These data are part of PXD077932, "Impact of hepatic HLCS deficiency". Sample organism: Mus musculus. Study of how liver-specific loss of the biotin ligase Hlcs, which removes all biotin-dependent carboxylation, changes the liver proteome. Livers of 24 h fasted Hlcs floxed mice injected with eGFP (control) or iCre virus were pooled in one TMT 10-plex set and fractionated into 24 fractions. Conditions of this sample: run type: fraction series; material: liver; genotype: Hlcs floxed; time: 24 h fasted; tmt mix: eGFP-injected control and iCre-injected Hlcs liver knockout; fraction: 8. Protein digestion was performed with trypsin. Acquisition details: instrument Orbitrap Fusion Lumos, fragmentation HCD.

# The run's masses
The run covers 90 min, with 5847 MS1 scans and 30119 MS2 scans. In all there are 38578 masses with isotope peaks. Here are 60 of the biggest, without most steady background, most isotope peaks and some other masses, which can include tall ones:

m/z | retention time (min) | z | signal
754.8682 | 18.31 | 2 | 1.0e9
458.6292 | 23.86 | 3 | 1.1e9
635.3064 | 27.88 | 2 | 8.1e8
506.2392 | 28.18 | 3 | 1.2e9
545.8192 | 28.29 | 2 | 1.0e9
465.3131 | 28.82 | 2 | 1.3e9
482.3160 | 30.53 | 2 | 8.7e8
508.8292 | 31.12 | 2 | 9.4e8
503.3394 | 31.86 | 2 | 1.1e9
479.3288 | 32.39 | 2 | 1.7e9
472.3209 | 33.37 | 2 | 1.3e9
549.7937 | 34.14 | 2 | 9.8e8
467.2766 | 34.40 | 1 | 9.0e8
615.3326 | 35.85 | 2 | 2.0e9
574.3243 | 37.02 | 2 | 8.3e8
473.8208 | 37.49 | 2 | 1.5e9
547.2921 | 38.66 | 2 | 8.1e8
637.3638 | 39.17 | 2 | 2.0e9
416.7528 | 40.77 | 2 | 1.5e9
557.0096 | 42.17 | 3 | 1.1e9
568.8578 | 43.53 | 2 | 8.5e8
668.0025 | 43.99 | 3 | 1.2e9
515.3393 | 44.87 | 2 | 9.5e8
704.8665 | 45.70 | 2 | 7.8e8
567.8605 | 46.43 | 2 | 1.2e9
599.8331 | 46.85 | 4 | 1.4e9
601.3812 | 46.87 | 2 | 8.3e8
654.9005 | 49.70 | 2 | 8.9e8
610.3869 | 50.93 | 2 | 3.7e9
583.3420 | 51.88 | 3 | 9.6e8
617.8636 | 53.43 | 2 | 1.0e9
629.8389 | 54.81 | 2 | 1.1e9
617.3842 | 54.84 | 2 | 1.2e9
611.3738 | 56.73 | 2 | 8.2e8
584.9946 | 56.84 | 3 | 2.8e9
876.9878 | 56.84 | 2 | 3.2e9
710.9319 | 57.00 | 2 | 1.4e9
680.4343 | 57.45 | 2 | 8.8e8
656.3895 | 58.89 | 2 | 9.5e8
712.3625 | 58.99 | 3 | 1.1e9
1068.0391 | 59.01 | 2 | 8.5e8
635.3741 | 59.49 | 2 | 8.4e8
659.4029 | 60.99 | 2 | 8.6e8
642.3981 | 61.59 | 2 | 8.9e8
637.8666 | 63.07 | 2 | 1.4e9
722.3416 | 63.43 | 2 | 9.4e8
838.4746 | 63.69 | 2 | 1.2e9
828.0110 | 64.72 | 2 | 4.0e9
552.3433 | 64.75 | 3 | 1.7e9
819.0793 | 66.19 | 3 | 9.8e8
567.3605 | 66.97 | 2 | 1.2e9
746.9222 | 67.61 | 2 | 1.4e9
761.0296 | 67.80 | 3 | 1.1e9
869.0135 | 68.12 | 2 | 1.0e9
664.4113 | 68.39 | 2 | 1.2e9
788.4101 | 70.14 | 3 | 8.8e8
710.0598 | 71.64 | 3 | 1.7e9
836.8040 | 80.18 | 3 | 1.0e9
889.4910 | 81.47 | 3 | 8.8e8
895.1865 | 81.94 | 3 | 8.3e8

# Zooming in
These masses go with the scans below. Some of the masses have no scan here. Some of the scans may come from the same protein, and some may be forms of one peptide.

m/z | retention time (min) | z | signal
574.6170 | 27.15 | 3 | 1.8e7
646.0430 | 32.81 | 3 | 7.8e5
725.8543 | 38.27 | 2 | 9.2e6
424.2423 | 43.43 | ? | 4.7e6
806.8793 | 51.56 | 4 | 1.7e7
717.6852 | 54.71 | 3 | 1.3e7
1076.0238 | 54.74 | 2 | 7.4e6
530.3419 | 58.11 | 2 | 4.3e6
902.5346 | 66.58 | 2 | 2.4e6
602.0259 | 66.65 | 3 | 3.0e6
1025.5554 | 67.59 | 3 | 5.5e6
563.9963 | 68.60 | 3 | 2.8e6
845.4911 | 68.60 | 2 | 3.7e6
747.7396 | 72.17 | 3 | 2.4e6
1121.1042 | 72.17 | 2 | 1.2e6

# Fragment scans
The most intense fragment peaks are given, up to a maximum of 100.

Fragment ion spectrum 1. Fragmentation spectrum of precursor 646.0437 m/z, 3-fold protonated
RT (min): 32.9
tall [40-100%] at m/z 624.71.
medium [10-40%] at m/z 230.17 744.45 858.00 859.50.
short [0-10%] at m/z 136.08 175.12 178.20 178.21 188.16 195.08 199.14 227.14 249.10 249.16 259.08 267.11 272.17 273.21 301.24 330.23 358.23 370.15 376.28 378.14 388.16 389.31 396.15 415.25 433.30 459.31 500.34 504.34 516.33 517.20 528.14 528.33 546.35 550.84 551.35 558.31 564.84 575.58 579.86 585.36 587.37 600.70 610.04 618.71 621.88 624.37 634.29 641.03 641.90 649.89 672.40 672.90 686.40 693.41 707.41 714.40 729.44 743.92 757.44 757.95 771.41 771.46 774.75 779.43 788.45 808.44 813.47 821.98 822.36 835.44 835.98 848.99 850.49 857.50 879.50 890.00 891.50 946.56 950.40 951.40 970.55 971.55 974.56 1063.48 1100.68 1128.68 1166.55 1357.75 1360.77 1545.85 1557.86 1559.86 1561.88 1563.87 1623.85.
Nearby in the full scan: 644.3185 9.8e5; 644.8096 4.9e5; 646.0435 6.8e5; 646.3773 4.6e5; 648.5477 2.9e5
Putative peptide: [TMT6plex]-QGLGEGK[TMT6plex]PTSM[Oxidation]K[TMT6plex]
Estimated confidence: probable
Peaks accounted for: 376.28 y1, 808.44 y5, 358.23 b1, 415.25 b2, 528.33 b3, 585.36 b4, 714.40 b5, 771.41 b6, 1128.68 b7, 564.84 b7++, 707.41 b10++, 459.31 y2-CH4SO, 546.35 y3-CH4SO, 744.45 y5-CH4SO, 330.23 a1, 500.34 a3, 686.40 a5, 1100.68 a7, 624.71 precursor-CH4SO+++, 230.17 intact tag

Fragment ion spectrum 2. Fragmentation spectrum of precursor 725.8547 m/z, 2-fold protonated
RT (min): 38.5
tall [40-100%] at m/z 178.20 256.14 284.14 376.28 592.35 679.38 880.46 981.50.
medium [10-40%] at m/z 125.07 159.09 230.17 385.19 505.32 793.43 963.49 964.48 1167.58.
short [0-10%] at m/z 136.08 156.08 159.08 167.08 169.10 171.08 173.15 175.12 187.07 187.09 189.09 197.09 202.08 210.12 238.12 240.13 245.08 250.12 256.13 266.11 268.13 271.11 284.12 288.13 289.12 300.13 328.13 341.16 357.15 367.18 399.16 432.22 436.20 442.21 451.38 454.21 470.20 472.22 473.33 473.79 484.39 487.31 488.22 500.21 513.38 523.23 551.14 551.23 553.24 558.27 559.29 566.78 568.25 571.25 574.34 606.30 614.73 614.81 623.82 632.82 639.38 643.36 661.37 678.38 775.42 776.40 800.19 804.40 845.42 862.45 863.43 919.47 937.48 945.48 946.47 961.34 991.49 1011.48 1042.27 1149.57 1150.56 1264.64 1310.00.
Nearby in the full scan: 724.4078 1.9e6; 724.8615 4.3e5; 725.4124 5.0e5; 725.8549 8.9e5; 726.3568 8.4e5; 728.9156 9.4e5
Putative peptide: DAPWTSNSSEK[TMT6plex]
Estimated confidence: confident
Peaks accounted for: 376.28 y1, 505.32 y2, 592.35 y3, 679.38 y4, 793.43 y5, 880.46 y6, 981.50 y7, 1167.58 y8, 1264.64 y9, 632.82 y9++, 187.07 b2, 284.12 b3, 470.20 b4, 571.25 b5, 487.31 y2-H2O, 574.34 y3-H2O, 661.37 y4-H2O, 775.42 y5-H2O, 776.40 y5-NH3, 862.45 y6-H2O, 863.43 y6-NH3, 432.22 y6-NH3++, 963.49 y7-H2O, 964.48 y7-NH3, 1149.57 y8-H2O, 1150.56 y8-NH3, 623.82 y9-H2O++, 266.11 b3-H2O, 553.24 b5-H2O, 159.08 a2, 256.13 a3, 442.21 a4, 169.10 int AP, 171.08 int TS-H2O, 189.09 int TS, 202.08 int SN, 256.14 int PW-CO, 284.14 int PW, 288.13 int WT, 289.12 int SNS, 367.18 int PWT-H2O, 385.19 int PWT, 472.22 int PWTS, 159.09 immonium W, 230.17 intact tag

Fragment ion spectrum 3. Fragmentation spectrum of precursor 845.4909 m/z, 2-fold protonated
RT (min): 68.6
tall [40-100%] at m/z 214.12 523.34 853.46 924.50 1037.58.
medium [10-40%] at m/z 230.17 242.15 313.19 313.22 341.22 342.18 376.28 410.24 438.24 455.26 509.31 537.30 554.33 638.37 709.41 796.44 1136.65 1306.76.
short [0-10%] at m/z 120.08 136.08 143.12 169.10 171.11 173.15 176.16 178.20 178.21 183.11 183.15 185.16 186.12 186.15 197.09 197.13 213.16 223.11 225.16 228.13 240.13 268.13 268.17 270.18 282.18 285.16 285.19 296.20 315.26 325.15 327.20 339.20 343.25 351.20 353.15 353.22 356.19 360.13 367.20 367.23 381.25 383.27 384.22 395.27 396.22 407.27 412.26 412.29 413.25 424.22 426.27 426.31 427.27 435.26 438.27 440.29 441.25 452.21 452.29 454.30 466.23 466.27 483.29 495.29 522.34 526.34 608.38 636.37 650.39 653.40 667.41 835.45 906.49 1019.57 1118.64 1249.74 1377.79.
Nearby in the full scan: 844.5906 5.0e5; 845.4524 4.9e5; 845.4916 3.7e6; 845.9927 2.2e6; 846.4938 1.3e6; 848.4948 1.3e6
Putative peptide: VNVAGLVLAGSADFK[TMT6plex]
Estimated confidence: confident
Peaks accounted for: 376.28 y1, 523.34 y2, 638.37 y3, 709.41 y4, 796.44 y5, 853.46 y6, 924.50 y7, 1037.58 y8, 1136.65 y9, 1249.74 y10, 1306.76 y11, 1377.79 y12, 214.12 b2, 313.19 b3, 384.22 b4, 441.25 b5, 554.33 b6, 653.40 b7, 835.45 y6-H2O, 906.49 y7-H2O, 1019.57 y8-H2O, 1118.64 y9-H2O, 197.09 b2-NH3, 367.20 b4-NH3, 424.22 b5-NH3, 537.30 b6-NH3, 636.37 b7-NH3, 186.12 a2, 285.19 a3, 413.25 a5, 526.34 a6, 143.12 int VA-CO, 171.11 int VA, 185.16 int LV-CO, 213.16 int LV, 228.13 int VAG, 242.15 int AGL, 270.18 int GLV, 285.16 int NVA, 341.22 int VAGL, 342.18 int NVAG, 383.27 int GLVL, 120.08 immonium F, 230.17 intact tag

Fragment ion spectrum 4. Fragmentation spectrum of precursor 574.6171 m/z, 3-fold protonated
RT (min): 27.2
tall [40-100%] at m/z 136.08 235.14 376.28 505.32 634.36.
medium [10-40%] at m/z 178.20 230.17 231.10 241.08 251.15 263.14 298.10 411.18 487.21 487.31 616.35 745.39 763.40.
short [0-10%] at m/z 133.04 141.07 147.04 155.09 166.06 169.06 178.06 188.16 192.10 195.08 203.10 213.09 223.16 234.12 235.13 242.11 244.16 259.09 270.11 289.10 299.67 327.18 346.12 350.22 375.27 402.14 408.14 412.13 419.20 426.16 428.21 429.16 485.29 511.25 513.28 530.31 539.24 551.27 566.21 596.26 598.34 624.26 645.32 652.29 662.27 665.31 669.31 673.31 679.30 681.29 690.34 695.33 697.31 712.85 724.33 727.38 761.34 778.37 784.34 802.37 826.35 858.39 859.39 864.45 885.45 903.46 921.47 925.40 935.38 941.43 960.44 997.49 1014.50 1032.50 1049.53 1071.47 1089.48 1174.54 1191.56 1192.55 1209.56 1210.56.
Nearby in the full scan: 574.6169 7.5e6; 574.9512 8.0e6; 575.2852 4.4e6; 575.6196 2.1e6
Putative peptide: YVLHC[Carbamidomethyl]QGTEEEK[TMT6plex]
Estimated confidence: confident
Peaks accounted for: 376.28 y1, 505.32 y2, 634.36 y3, 763.40 y4, 864.45 y5, 921.47 y6, 1049.53 y7, 1209.56 y8, 263.14 b2, 513.28 b4, 673.31 b5, 858.39 b7, 487.31 y2-H2O, 244.16 y2-H2O++, 616.35 y3-H2O, 745.39 y4-H2O, 903.46 y6-H2O, 1032.50 y7-NH3, 1191.56 y8-H2O, 784.34 b6-NH3, 941.43 b8-H2O, 235.14 a2, 485.29 a4, 645.32 a5, 203.10 int TE-CO, 213.09 int TE-H2O, 223.16 int LH-CO, 231.10 int TE, 241.08 int EE-H2O, 251.15 int LH, 259.09 int EE, 289.10 int C[Carbamidomethyl]Q, 298.10 int HC[Carbamidomethyl], 346.12 int C[Carbamidomethyl]QG, 350.22 int VLH, 411.18 int LHC[Carbamidomethyl], 426.16 int HC[Carbamidomethyl]Q, 539.24 int LHC[Carbamidomethyl]Q, 133.04 immonium C(cam), 136.08 immonium Y, 230.17 intact tag

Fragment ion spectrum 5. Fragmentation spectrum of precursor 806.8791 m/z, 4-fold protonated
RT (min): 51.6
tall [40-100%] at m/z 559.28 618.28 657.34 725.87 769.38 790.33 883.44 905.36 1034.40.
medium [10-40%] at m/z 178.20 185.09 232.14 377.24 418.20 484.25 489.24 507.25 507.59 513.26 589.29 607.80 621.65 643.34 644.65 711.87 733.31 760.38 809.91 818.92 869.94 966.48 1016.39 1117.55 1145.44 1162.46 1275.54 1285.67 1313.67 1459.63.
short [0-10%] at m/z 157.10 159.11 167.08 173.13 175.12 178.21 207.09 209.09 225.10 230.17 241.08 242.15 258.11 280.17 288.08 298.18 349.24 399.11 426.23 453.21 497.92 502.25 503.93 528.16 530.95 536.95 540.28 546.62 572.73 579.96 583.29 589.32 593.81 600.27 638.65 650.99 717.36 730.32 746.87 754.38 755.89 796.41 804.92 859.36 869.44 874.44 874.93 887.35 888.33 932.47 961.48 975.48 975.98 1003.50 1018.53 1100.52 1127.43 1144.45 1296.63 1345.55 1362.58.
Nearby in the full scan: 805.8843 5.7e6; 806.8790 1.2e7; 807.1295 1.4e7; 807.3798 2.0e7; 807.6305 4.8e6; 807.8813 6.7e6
Putative peptide: [TMT6plex]-FPDREENPVHSVEPSIQEN[Deamidated]GDEAGEGR
Estimated confidence: confident
Peaks accounted for: 175.12 y1, 232.14 y2, 418.20 y4, 489.24 y5, 618.28 y6, 733.31 y7, 790.33 y8, 905.36 y9, 1034.40 y10, 1162.46 y11, 1275.54 y12, 1362.58 y13, 1459.63 y14, 730.32 y14++, 377.24 b1, 589.32 b3, 1003.50 b6, 502.25 b6++, 1117.55 b7, 559.28 b7++, 607.80 b8++, 1313.67 b9, 657.34 b9++, 725.87 b10++, 484.25 b10+++, 769.38 b11++, 513.26 b11+++, 818.92 b12++, 883.44 b13++, 589.29 b13+++, 621.65 b14+++, 975.48 b15++, 600.27 y6-H2O, 887.35 y9-H2O, 888.33 y9-NH3, 1016.39 y10-H2O, 1144.45 y11-H2O, 1145.44 y11-NH3, 572.73 y11-H2O++, 1345.55 y13-NH3, 1100.52 b7-NH3, 1296.63 b9-NH3, 717.36 b10-NH3++, 760.38 b11-H2O++, 809.91 b12-H2O++, 874.44 b13-H2O++, 874.93 b13-NH3++, 966.48 b15-H2O++, 349.24 a1, 1285.67 a9, 157.10 int PS-CO, 167.08 int PS-H2O, 185.09 int PS, 207.09 int HS-H2O, 225.10 int HS, 242.15 int IQ, 258.11 int QE, 280.17 int PSI-H2O, 288.08 int N[Deamidated]GD, 298.18 int PSI, 426.23 int PSIQ, 453.21 int HSVE, 230.17 intact tag, 975.98 b15++ isotope

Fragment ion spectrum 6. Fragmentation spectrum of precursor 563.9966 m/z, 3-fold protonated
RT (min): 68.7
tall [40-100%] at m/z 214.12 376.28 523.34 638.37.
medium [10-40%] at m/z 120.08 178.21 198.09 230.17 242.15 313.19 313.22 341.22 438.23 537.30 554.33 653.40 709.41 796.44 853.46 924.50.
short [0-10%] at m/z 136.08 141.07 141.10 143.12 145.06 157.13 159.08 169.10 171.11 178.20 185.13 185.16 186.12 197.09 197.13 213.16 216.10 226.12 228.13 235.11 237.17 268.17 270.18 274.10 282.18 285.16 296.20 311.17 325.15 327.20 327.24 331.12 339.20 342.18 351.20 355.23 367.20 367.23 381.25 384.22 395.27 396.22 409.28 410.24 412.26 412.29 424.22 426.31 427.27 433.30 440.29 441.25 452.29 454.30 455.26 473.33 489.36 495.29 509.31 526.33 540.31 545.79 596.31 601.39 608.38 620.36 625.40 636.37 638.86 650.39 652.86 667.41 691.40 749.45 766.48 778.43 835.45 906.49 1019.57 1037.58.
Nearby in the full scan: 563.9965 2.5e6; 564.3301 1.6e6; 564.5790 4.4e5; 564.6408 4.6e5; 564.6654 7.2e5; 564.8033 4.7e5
Same neutral mass as scan 3, in a different charge state and at about the same time. The peaks in common include scan 3's y1, y2, y3, y4, y5, y6, y7 and y8.
Putative peptide: VNVAGLVLAGSADFK[TMT6plex]
Estimated confidence: confident
Peaks accounted for: 376.28 y1, 523.34 y2, 638.37 y3, 709.41 y4, 796.44 y5, 853.46 y6, 924.50 y7, 1037.58 y8, 214.12 b2, 313.19 b3, 384.22 b4, 441.25 b5, 554.33 b6, 653.40 b7, 766.48 b8, 620.36 y3-H2O, 691.40 y4-H2O, 778.43 y5-H2O, 835.45 y6-H2O, 906.49 y7-H2O, 1019.57 y8-H2O, 197.09 b2-NH3, 367.20 b4-NH3, 424.22 b5-NH3, 537.30 b6-NH3, 636.37 b7-NH3, 749.45 b8-NH3, 186.12 a2, 526.33 a6, 625.40 a7, 141.07 int SA-H2O, 143.12 int VA-CO, 145.06 int GS, 157.13 int LA-CO, 159.08 int SA, 171.11 int VA, 185.13 int LA, 185.16 int LV-CO, 198.09 int AGS-H2O, 213.16 int LV, 216.10 int AGS, 228.13 int VAG, 242.15 int AGL, 270.18 int GLV, 274.10 int SAD, 285.16 int NVA, 331.12 int GSAD, 341.22 int VAGL, 342.18 int NVAG, 120.08 immonium F, 230.17 intact tag

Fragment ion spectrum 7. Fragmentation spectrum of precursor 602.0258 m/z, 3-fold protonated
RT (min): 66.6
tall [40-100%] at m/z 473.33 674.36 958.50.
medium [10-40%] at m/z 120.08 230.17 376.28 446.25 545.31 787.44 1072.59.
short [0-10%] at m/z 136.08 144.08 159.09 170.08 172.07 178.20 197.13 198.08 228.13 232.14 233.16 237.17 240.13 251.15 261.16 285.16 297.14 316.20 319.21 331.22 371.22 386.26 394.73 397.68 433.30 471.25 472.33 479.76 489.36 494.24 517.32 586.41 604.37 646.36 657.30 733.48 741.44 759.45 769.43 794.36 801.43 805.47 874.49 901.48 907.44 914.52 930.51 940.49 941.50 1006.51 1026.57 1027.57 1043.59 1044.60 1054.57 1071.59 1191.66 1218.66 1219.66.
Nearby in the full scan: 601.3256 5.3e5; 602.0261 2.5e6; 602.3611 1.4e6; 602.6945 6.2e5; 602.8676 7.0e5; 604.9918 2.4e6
Putative peptide: [TMT6plex]-TDVEINGLFIPK[TMT6plex]
Estimated confidence: confident
Peaks accounted for: 376.28 y1, 473.33 y2, 237.17 y2++, 586.41 y3, 733.48 y4, 331.22 b1, 446.25 b2, 545.31 b3, 674.36 b4, 787.44 b5, 901.48 b6, 958.50 b7, 1071.59 b8, 1218.66 b9, 769.43 b5-H2O, 940.49 b7-H2O, 1054.57 b8-NH3, 517.32 a3, 646.36 a4, 759.45 a5, 930.51 a7, 1043.59 a8, 144.08 int NG-CO, 172.07 int NG, 228.13 int IN, 233.16 int LF-CO, 261.16 int LF, 285.16 int ING, 120.08 immonium F, 230.17 intact tag, 941.50 b7-H2O isotope, 1044.60 a8 isotope

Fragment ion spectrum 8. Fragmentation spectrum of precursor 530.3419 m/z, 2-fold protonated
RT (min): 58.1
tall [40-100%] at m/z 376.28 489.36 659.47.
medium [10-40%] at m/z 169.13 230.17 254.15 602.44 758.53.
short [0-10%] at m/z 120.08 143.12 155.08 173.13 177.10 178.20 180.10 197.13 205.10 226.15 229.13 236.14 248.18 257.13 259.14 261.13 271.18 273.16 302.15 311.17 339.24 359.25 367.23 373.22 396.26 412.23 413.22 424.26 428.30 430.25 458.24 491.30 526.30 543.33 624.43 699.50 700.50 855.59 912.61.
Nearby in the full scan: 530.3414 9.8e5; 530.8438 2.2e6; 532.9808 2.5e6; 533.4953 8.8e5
Putative peptide: FGPVGILK[TMT6plex]
Estimated confidence: confident
Peaks accounted for: 376.28 y1, 489.36 y2, 602.44 y3, 659.47 y4, 758.53 y5, 855.59 y6, 428.30 y6++, 912.61 y7, 205.10 b2, 302.15 b3, 458.24 b5, 359.25 y1-NH3, 177.10 a2, 430.25 a5, 155.08 int GP, 169.13 int PV-CO, 197.13 int PV, 254.15 int GPV, 311.17 int GPVG, 367.23 int PVGI, 120.08 immonium F, 230.17 intact tag

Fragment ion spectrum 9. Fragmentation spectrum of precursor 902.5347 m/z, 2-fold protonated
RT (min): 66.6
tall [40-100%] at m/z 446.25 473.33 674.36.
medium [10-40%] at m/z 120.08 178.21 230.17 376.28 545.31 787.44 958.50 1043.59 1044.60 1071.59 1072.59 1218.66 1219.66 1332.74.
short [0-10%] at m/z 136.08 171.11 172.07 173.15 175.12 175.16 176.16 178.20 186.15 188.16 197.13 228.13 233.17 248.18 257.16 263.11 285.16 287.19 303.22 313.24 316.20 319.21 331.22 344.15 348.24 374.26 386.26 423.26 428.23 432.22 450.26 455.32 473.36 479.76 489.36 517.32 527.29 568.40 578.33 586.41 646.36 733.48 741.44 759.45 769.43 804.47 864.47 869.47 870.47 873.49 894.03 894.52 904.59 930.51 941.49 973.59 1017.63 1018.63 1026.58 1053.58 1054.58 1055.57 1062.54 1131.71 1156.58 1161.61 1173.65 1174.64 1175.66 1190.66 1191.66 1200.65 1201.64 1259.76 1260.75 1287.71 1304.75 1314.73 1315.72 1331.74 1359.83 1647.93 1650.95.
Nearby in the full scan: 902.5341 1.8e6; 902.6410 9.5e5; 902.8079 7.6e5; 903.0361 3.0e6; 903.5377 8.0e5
The same neutral mass as scan 7, in a different charge state and at about the same time. The peaks in common include that scan's b5, b7, b8, b9, y1, y2, y3 and y4.
Putative peptide: [TMT6plex]-TDVEINGLFIPK[TMT6plex]
Estimated confidence: confident
Peaks accounted for: 376.28 y1, 473.33 y2, 586.41 y3, 733.48 y4, 1017.63 y7, 1259.76 y9, 331.22 b1, 446.25 b2, 545.31 b3, 674.36 b4, 787.44 b5, 958.50 b7, 1071.59 b8, 1218.66 b9, 1331.74 b10, 455.32 y2-H2O, 568.40 y3-H2O, 428.23 b2-H2O, 769.43 b5-H2O, 1053.58 b8-H2O, 1200.65 b9-H2O, 1201.64 b9-NH3, 1314.73 b10-NH3, 303.22 a1, 517.32 a3, 646.36 a4, 759.45 a5, 930.51 a7, 1043.59 a8, 1190.66 a9, 894.03 precursor-NH3++, 171.11 int GL, 172.07 int NG, 228.13 int IN, 285.16 int ING, 344.15 int DVE, 432.22 int NGLF, 120.08 immonium F, 230.17 intact tag, 1018.63 y7 isotope, 1044.60 a8 isotope, 1260.75 y9 isotope

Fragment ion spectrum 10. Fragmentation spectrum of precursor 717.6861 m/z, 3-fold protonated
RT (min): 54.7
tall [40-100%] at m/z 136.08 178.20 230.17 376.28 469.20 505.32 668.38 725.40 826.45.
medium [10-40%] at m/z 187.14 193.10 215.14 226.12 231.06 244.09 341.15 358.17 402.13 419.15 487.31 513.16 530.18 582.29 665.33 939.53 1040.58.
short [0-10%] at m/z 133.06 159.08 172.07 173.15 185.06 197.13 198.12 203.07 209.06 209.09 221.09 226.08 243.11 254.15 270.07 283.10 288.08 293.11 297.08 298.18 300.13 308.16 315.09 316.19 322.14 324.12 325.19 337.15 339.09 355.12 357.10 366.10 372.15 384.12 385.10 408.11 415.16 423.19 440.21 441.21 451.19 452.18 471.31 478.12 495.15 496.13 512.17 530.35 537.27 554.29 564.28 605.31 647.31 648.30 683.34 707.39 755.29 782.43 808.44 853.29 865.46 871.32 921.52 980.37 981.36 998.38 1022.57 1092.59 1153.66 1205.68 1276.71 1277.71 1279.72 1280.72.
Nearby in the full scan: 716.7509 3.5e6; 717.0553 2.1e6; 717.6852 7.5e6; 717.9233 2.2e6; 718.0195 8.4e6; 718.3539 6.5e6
Putative peptide: DDGNQPQDQITITGYEK[TMT6plex]
Estimated confidence: confident
Peaks accounted for: 376.28 y1, 505.32 y2, 668.38 y3, 725.40 y4, 826.45 y5, 939.53 y6, 1040.58 y7, 1153.66 y8, 231.06 b2, 288.08 b3, 402.13 b4, 530.18 b5, 755.29 b7, 998.38 b9, 487.31 y2-H2O, 707.39 y4-H2O, 808.44 y5-H2O, 921.52 y6-H2O, 1022.57 y7-H2O, 270.07 b3-H2O, 384.12 b4-H2O, 385.10 b4-NH3, 512.17 b5-H2O, 513.16 b5-NH3, 853.29 b8-NH3, 980.37 b9-H2O, 981.36 b9-NH3, 203.07 a2, 159.08 int TG, 172.07 int GN, 187.14 int IT-CO, 193.10 int GY-CO, 197.13 int IT-H2O, 198.12 int QP-CO, 215.14 int IT, 221.09 int GY, 226.12 int QP, 243.11 int NQ, 244.09 int QD, 293.11 int YE, 298.18 int TIT-H2O, 300.13 int GNQ, 316.19 int TIT, 322.14 int TGY, 341.15 int PQD, 372.15 int QDQ, 415.16 int DGNQ, 469.20 int QPQD, 582.29 int PQDQI, 683.34 int PQDQIT, 136.08 immonium Y, 230.17 intact tag

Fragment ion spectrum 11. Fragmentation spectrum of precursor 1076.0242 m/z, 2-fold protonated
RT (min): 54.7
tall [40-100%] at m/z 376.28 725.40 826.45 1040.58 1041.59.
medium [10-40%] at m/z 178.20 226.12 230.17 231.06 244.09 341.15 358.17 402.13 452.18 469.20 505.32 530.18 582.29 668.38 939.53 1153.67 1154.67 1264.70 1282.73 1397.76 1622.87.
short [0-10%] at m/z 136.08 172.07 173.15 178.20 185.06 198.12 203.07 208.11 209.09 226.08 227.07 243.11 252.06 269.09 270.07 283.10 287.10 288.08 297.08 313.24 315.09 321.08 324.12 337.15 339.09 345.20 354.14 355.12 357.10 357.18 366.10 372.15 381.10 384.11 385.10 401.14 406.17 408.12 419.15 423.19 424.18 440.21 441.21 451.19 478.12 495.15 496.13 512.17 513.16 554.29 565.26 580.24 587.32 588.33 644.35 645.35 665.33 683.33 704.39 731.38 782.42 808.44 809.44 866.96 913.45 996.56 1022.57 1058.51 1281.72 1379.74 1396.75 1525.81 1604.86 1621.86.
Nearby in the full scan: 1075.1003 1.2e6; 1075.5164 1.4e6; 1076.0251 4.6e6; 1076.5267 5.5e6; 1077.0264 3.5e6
The same neutral mass as scan 10, in a different charge state and at about the same time. Recurring here: scan 10's y1, y2, y3, y4, y5, y6, y7 and y8.
Putative peptide: DDGNQPQDQITITGYEK[TMT6plex]
Estimated confidence: confident
Peaks accounted for: 376.28 y1, 505.32 y2, 668.38 y3, 725.40 y4, 826.45 y5, 939.53 y6, 1040.58 y7, 1153.67 y8, 1281.72 y9, 1396.75 y10, 1621.86 y12, 231.06 b2, 288.08 b3, 402.13 b4, 530.18 b5, 808.44 y5-H2O, 1022.57 y7-H2O, 1264.70 y9-NH3, 1379.74 y10-NH3, 270.07 b3-H2O, 384.11 b4-H2O, 385.10 b4-NH3, 512.17 b5-H2O, 513.16 b5-NH3, 203.07 a2, 172.07 int GN, 198.12 int QP-CO, 226.12 int QP, 243.11 int NQ, 244.09 int QD, 287.10 int DGN, 341.15 int PQD, 357.18 int DQI, 372.15 int QDQ, 469.20 int QPQD, 582.29 int PQDQI, 683.33 int PQDQIT, 136.08 immonium Y, 230.17 intact tag, 809.44 y5-H2O isotope, 1041.59 y7 isotope, 1154.67 y8 isotope, 1282.73 y9 isotope

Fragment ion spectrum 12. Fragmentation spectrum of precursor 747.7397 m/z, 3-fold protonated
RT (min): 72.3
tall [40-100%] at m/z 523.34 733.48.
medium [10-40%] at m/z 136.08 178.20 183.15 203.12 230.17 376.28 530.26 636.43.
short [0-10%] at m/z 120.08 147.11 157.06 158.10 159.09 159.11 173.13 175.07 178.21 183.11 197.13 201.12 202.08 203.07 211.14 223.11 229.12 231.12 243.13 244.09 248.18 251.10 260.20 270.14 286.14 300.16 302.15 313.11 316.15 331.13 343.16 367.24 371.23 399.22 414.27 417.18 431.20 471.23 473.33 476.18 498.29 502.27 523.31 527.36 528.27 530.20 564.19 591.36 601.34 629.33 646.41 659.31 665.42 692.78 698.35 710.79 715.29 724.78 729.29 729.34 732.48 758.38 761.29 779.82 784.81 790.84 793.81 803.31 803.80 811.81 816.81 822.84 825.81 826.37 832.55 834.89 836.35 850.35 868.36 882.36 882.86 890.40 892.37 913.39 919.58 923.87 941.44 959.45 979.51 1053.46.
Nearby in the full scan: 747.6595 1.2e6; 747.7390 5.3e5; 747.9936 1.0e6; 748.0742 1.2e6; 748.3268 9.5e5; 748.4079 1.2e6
Putative peptide: MVADLVENSYSISVPIFK[TMT6plex]
Estimated confidence: confident
Peaks accounted for: 376.28 y1, 523.34 y2, 636.43 y3, 733.48 y4, 367.24 y4++, 832.55 y5, 919.58 y6, 231.12 b2, 302.15 b3, 417.18 b4, 530.26 b5, 629.33 b6, 758.38 b7, 959.45 b9, 941.44 b9-H2O, 203.12 a2, 502.27 a5, 601.34 a6, 173.13 int SI-CO, 183.11 int SI-H2O, 183.15 int PI-CO, 197.13 int VP, 201.12 int SI, 202.08 int NS, 211.14 int PI, 223.11 int SY-CO, 229.12 int DL, 244.09 int EN, 251.10 int SY, 286.14 int VAD, 300.16 int ADL, 313.11 int ENS-H2O, 331.13 int ENS, 343.16 int VEN, 399.22 int VADL, 120.08 immonium F, 136.08 immonium Y, 230.17 intact tag

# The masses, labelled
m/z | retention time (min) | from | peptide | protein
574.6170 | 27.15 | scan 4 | YVLHC[Carbamidomethyl]QGTEEEK[TMT6plex] | Etf1
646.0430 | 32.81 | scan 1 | [TMT6plex]-QGLGEGK[TMT6plex]PTSM[Oxidation]K[TMT6plex] | Cyp3a13
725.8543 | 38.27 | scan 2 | DAPWTSNSSEK[TMT6plex] | Hdlbp
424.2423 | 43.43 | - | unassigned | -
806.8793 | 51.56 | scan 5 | [TMT6plex]-FPDREENPVHSVEPSIQEN[Deamidated]GDEAGEGR | Hdlbp
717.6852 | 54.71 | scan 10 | DDGNQPQDQITITGYEK[TMT6plex] | Hdlbp
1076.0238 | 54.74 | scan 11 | DDGNQPQDQITITGYEK[TMT6plex] | Hdlbp
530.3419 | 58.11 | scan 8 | FGPVGILK[TMT6plex] | Cyp3a13
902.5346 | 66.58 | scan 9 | [TMT6plex]-TDVEINGLFIPK[TMT6plex] | Cyp3a13
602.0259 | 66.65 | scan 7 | [TMT6plex]-TDVEINGLFIPK[TMT6plex] | Cyp3a13
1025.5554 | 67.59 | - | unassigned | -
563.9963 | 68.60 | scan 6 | VNVAGLVLAGSADFK[TMT6plex] | Etf1
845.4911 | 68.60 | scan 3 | VNVAGLVLAGSADFK[TMT6plex] | Etf1
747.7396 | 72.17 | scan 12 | MVADLVENSYSISVPIFK[TMT6plex] | Hdlbp
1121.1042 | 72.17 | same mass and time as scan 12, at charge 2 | MVADLVENSYSISVPIFK[TMT6plex] | Hdlbp

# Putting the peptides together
- Scans 1, 7, 8 and 9: 3 peptides of Cytochrome P450 3A13 (Cyp3a13, Q64464). These scans cover residues 108-115, 162-173 and 379-390 of its 503 residues.
- Scans 2, 5, 10, 11 and 12: 4 peptides of Vigilin (Hdlbp, Q8VDJ3). These scans cover residues 573-590, 909-935, 1092-1108 and 1230-1240 of its 1268 residues.
- Scans 3, 4 and 6: 2 peptides of Eukaryotic peptide chain release factor subunit 1 (Etf1, Q8BWY3). These scans cover residues 219-233 and 331-342 of its 437 residues.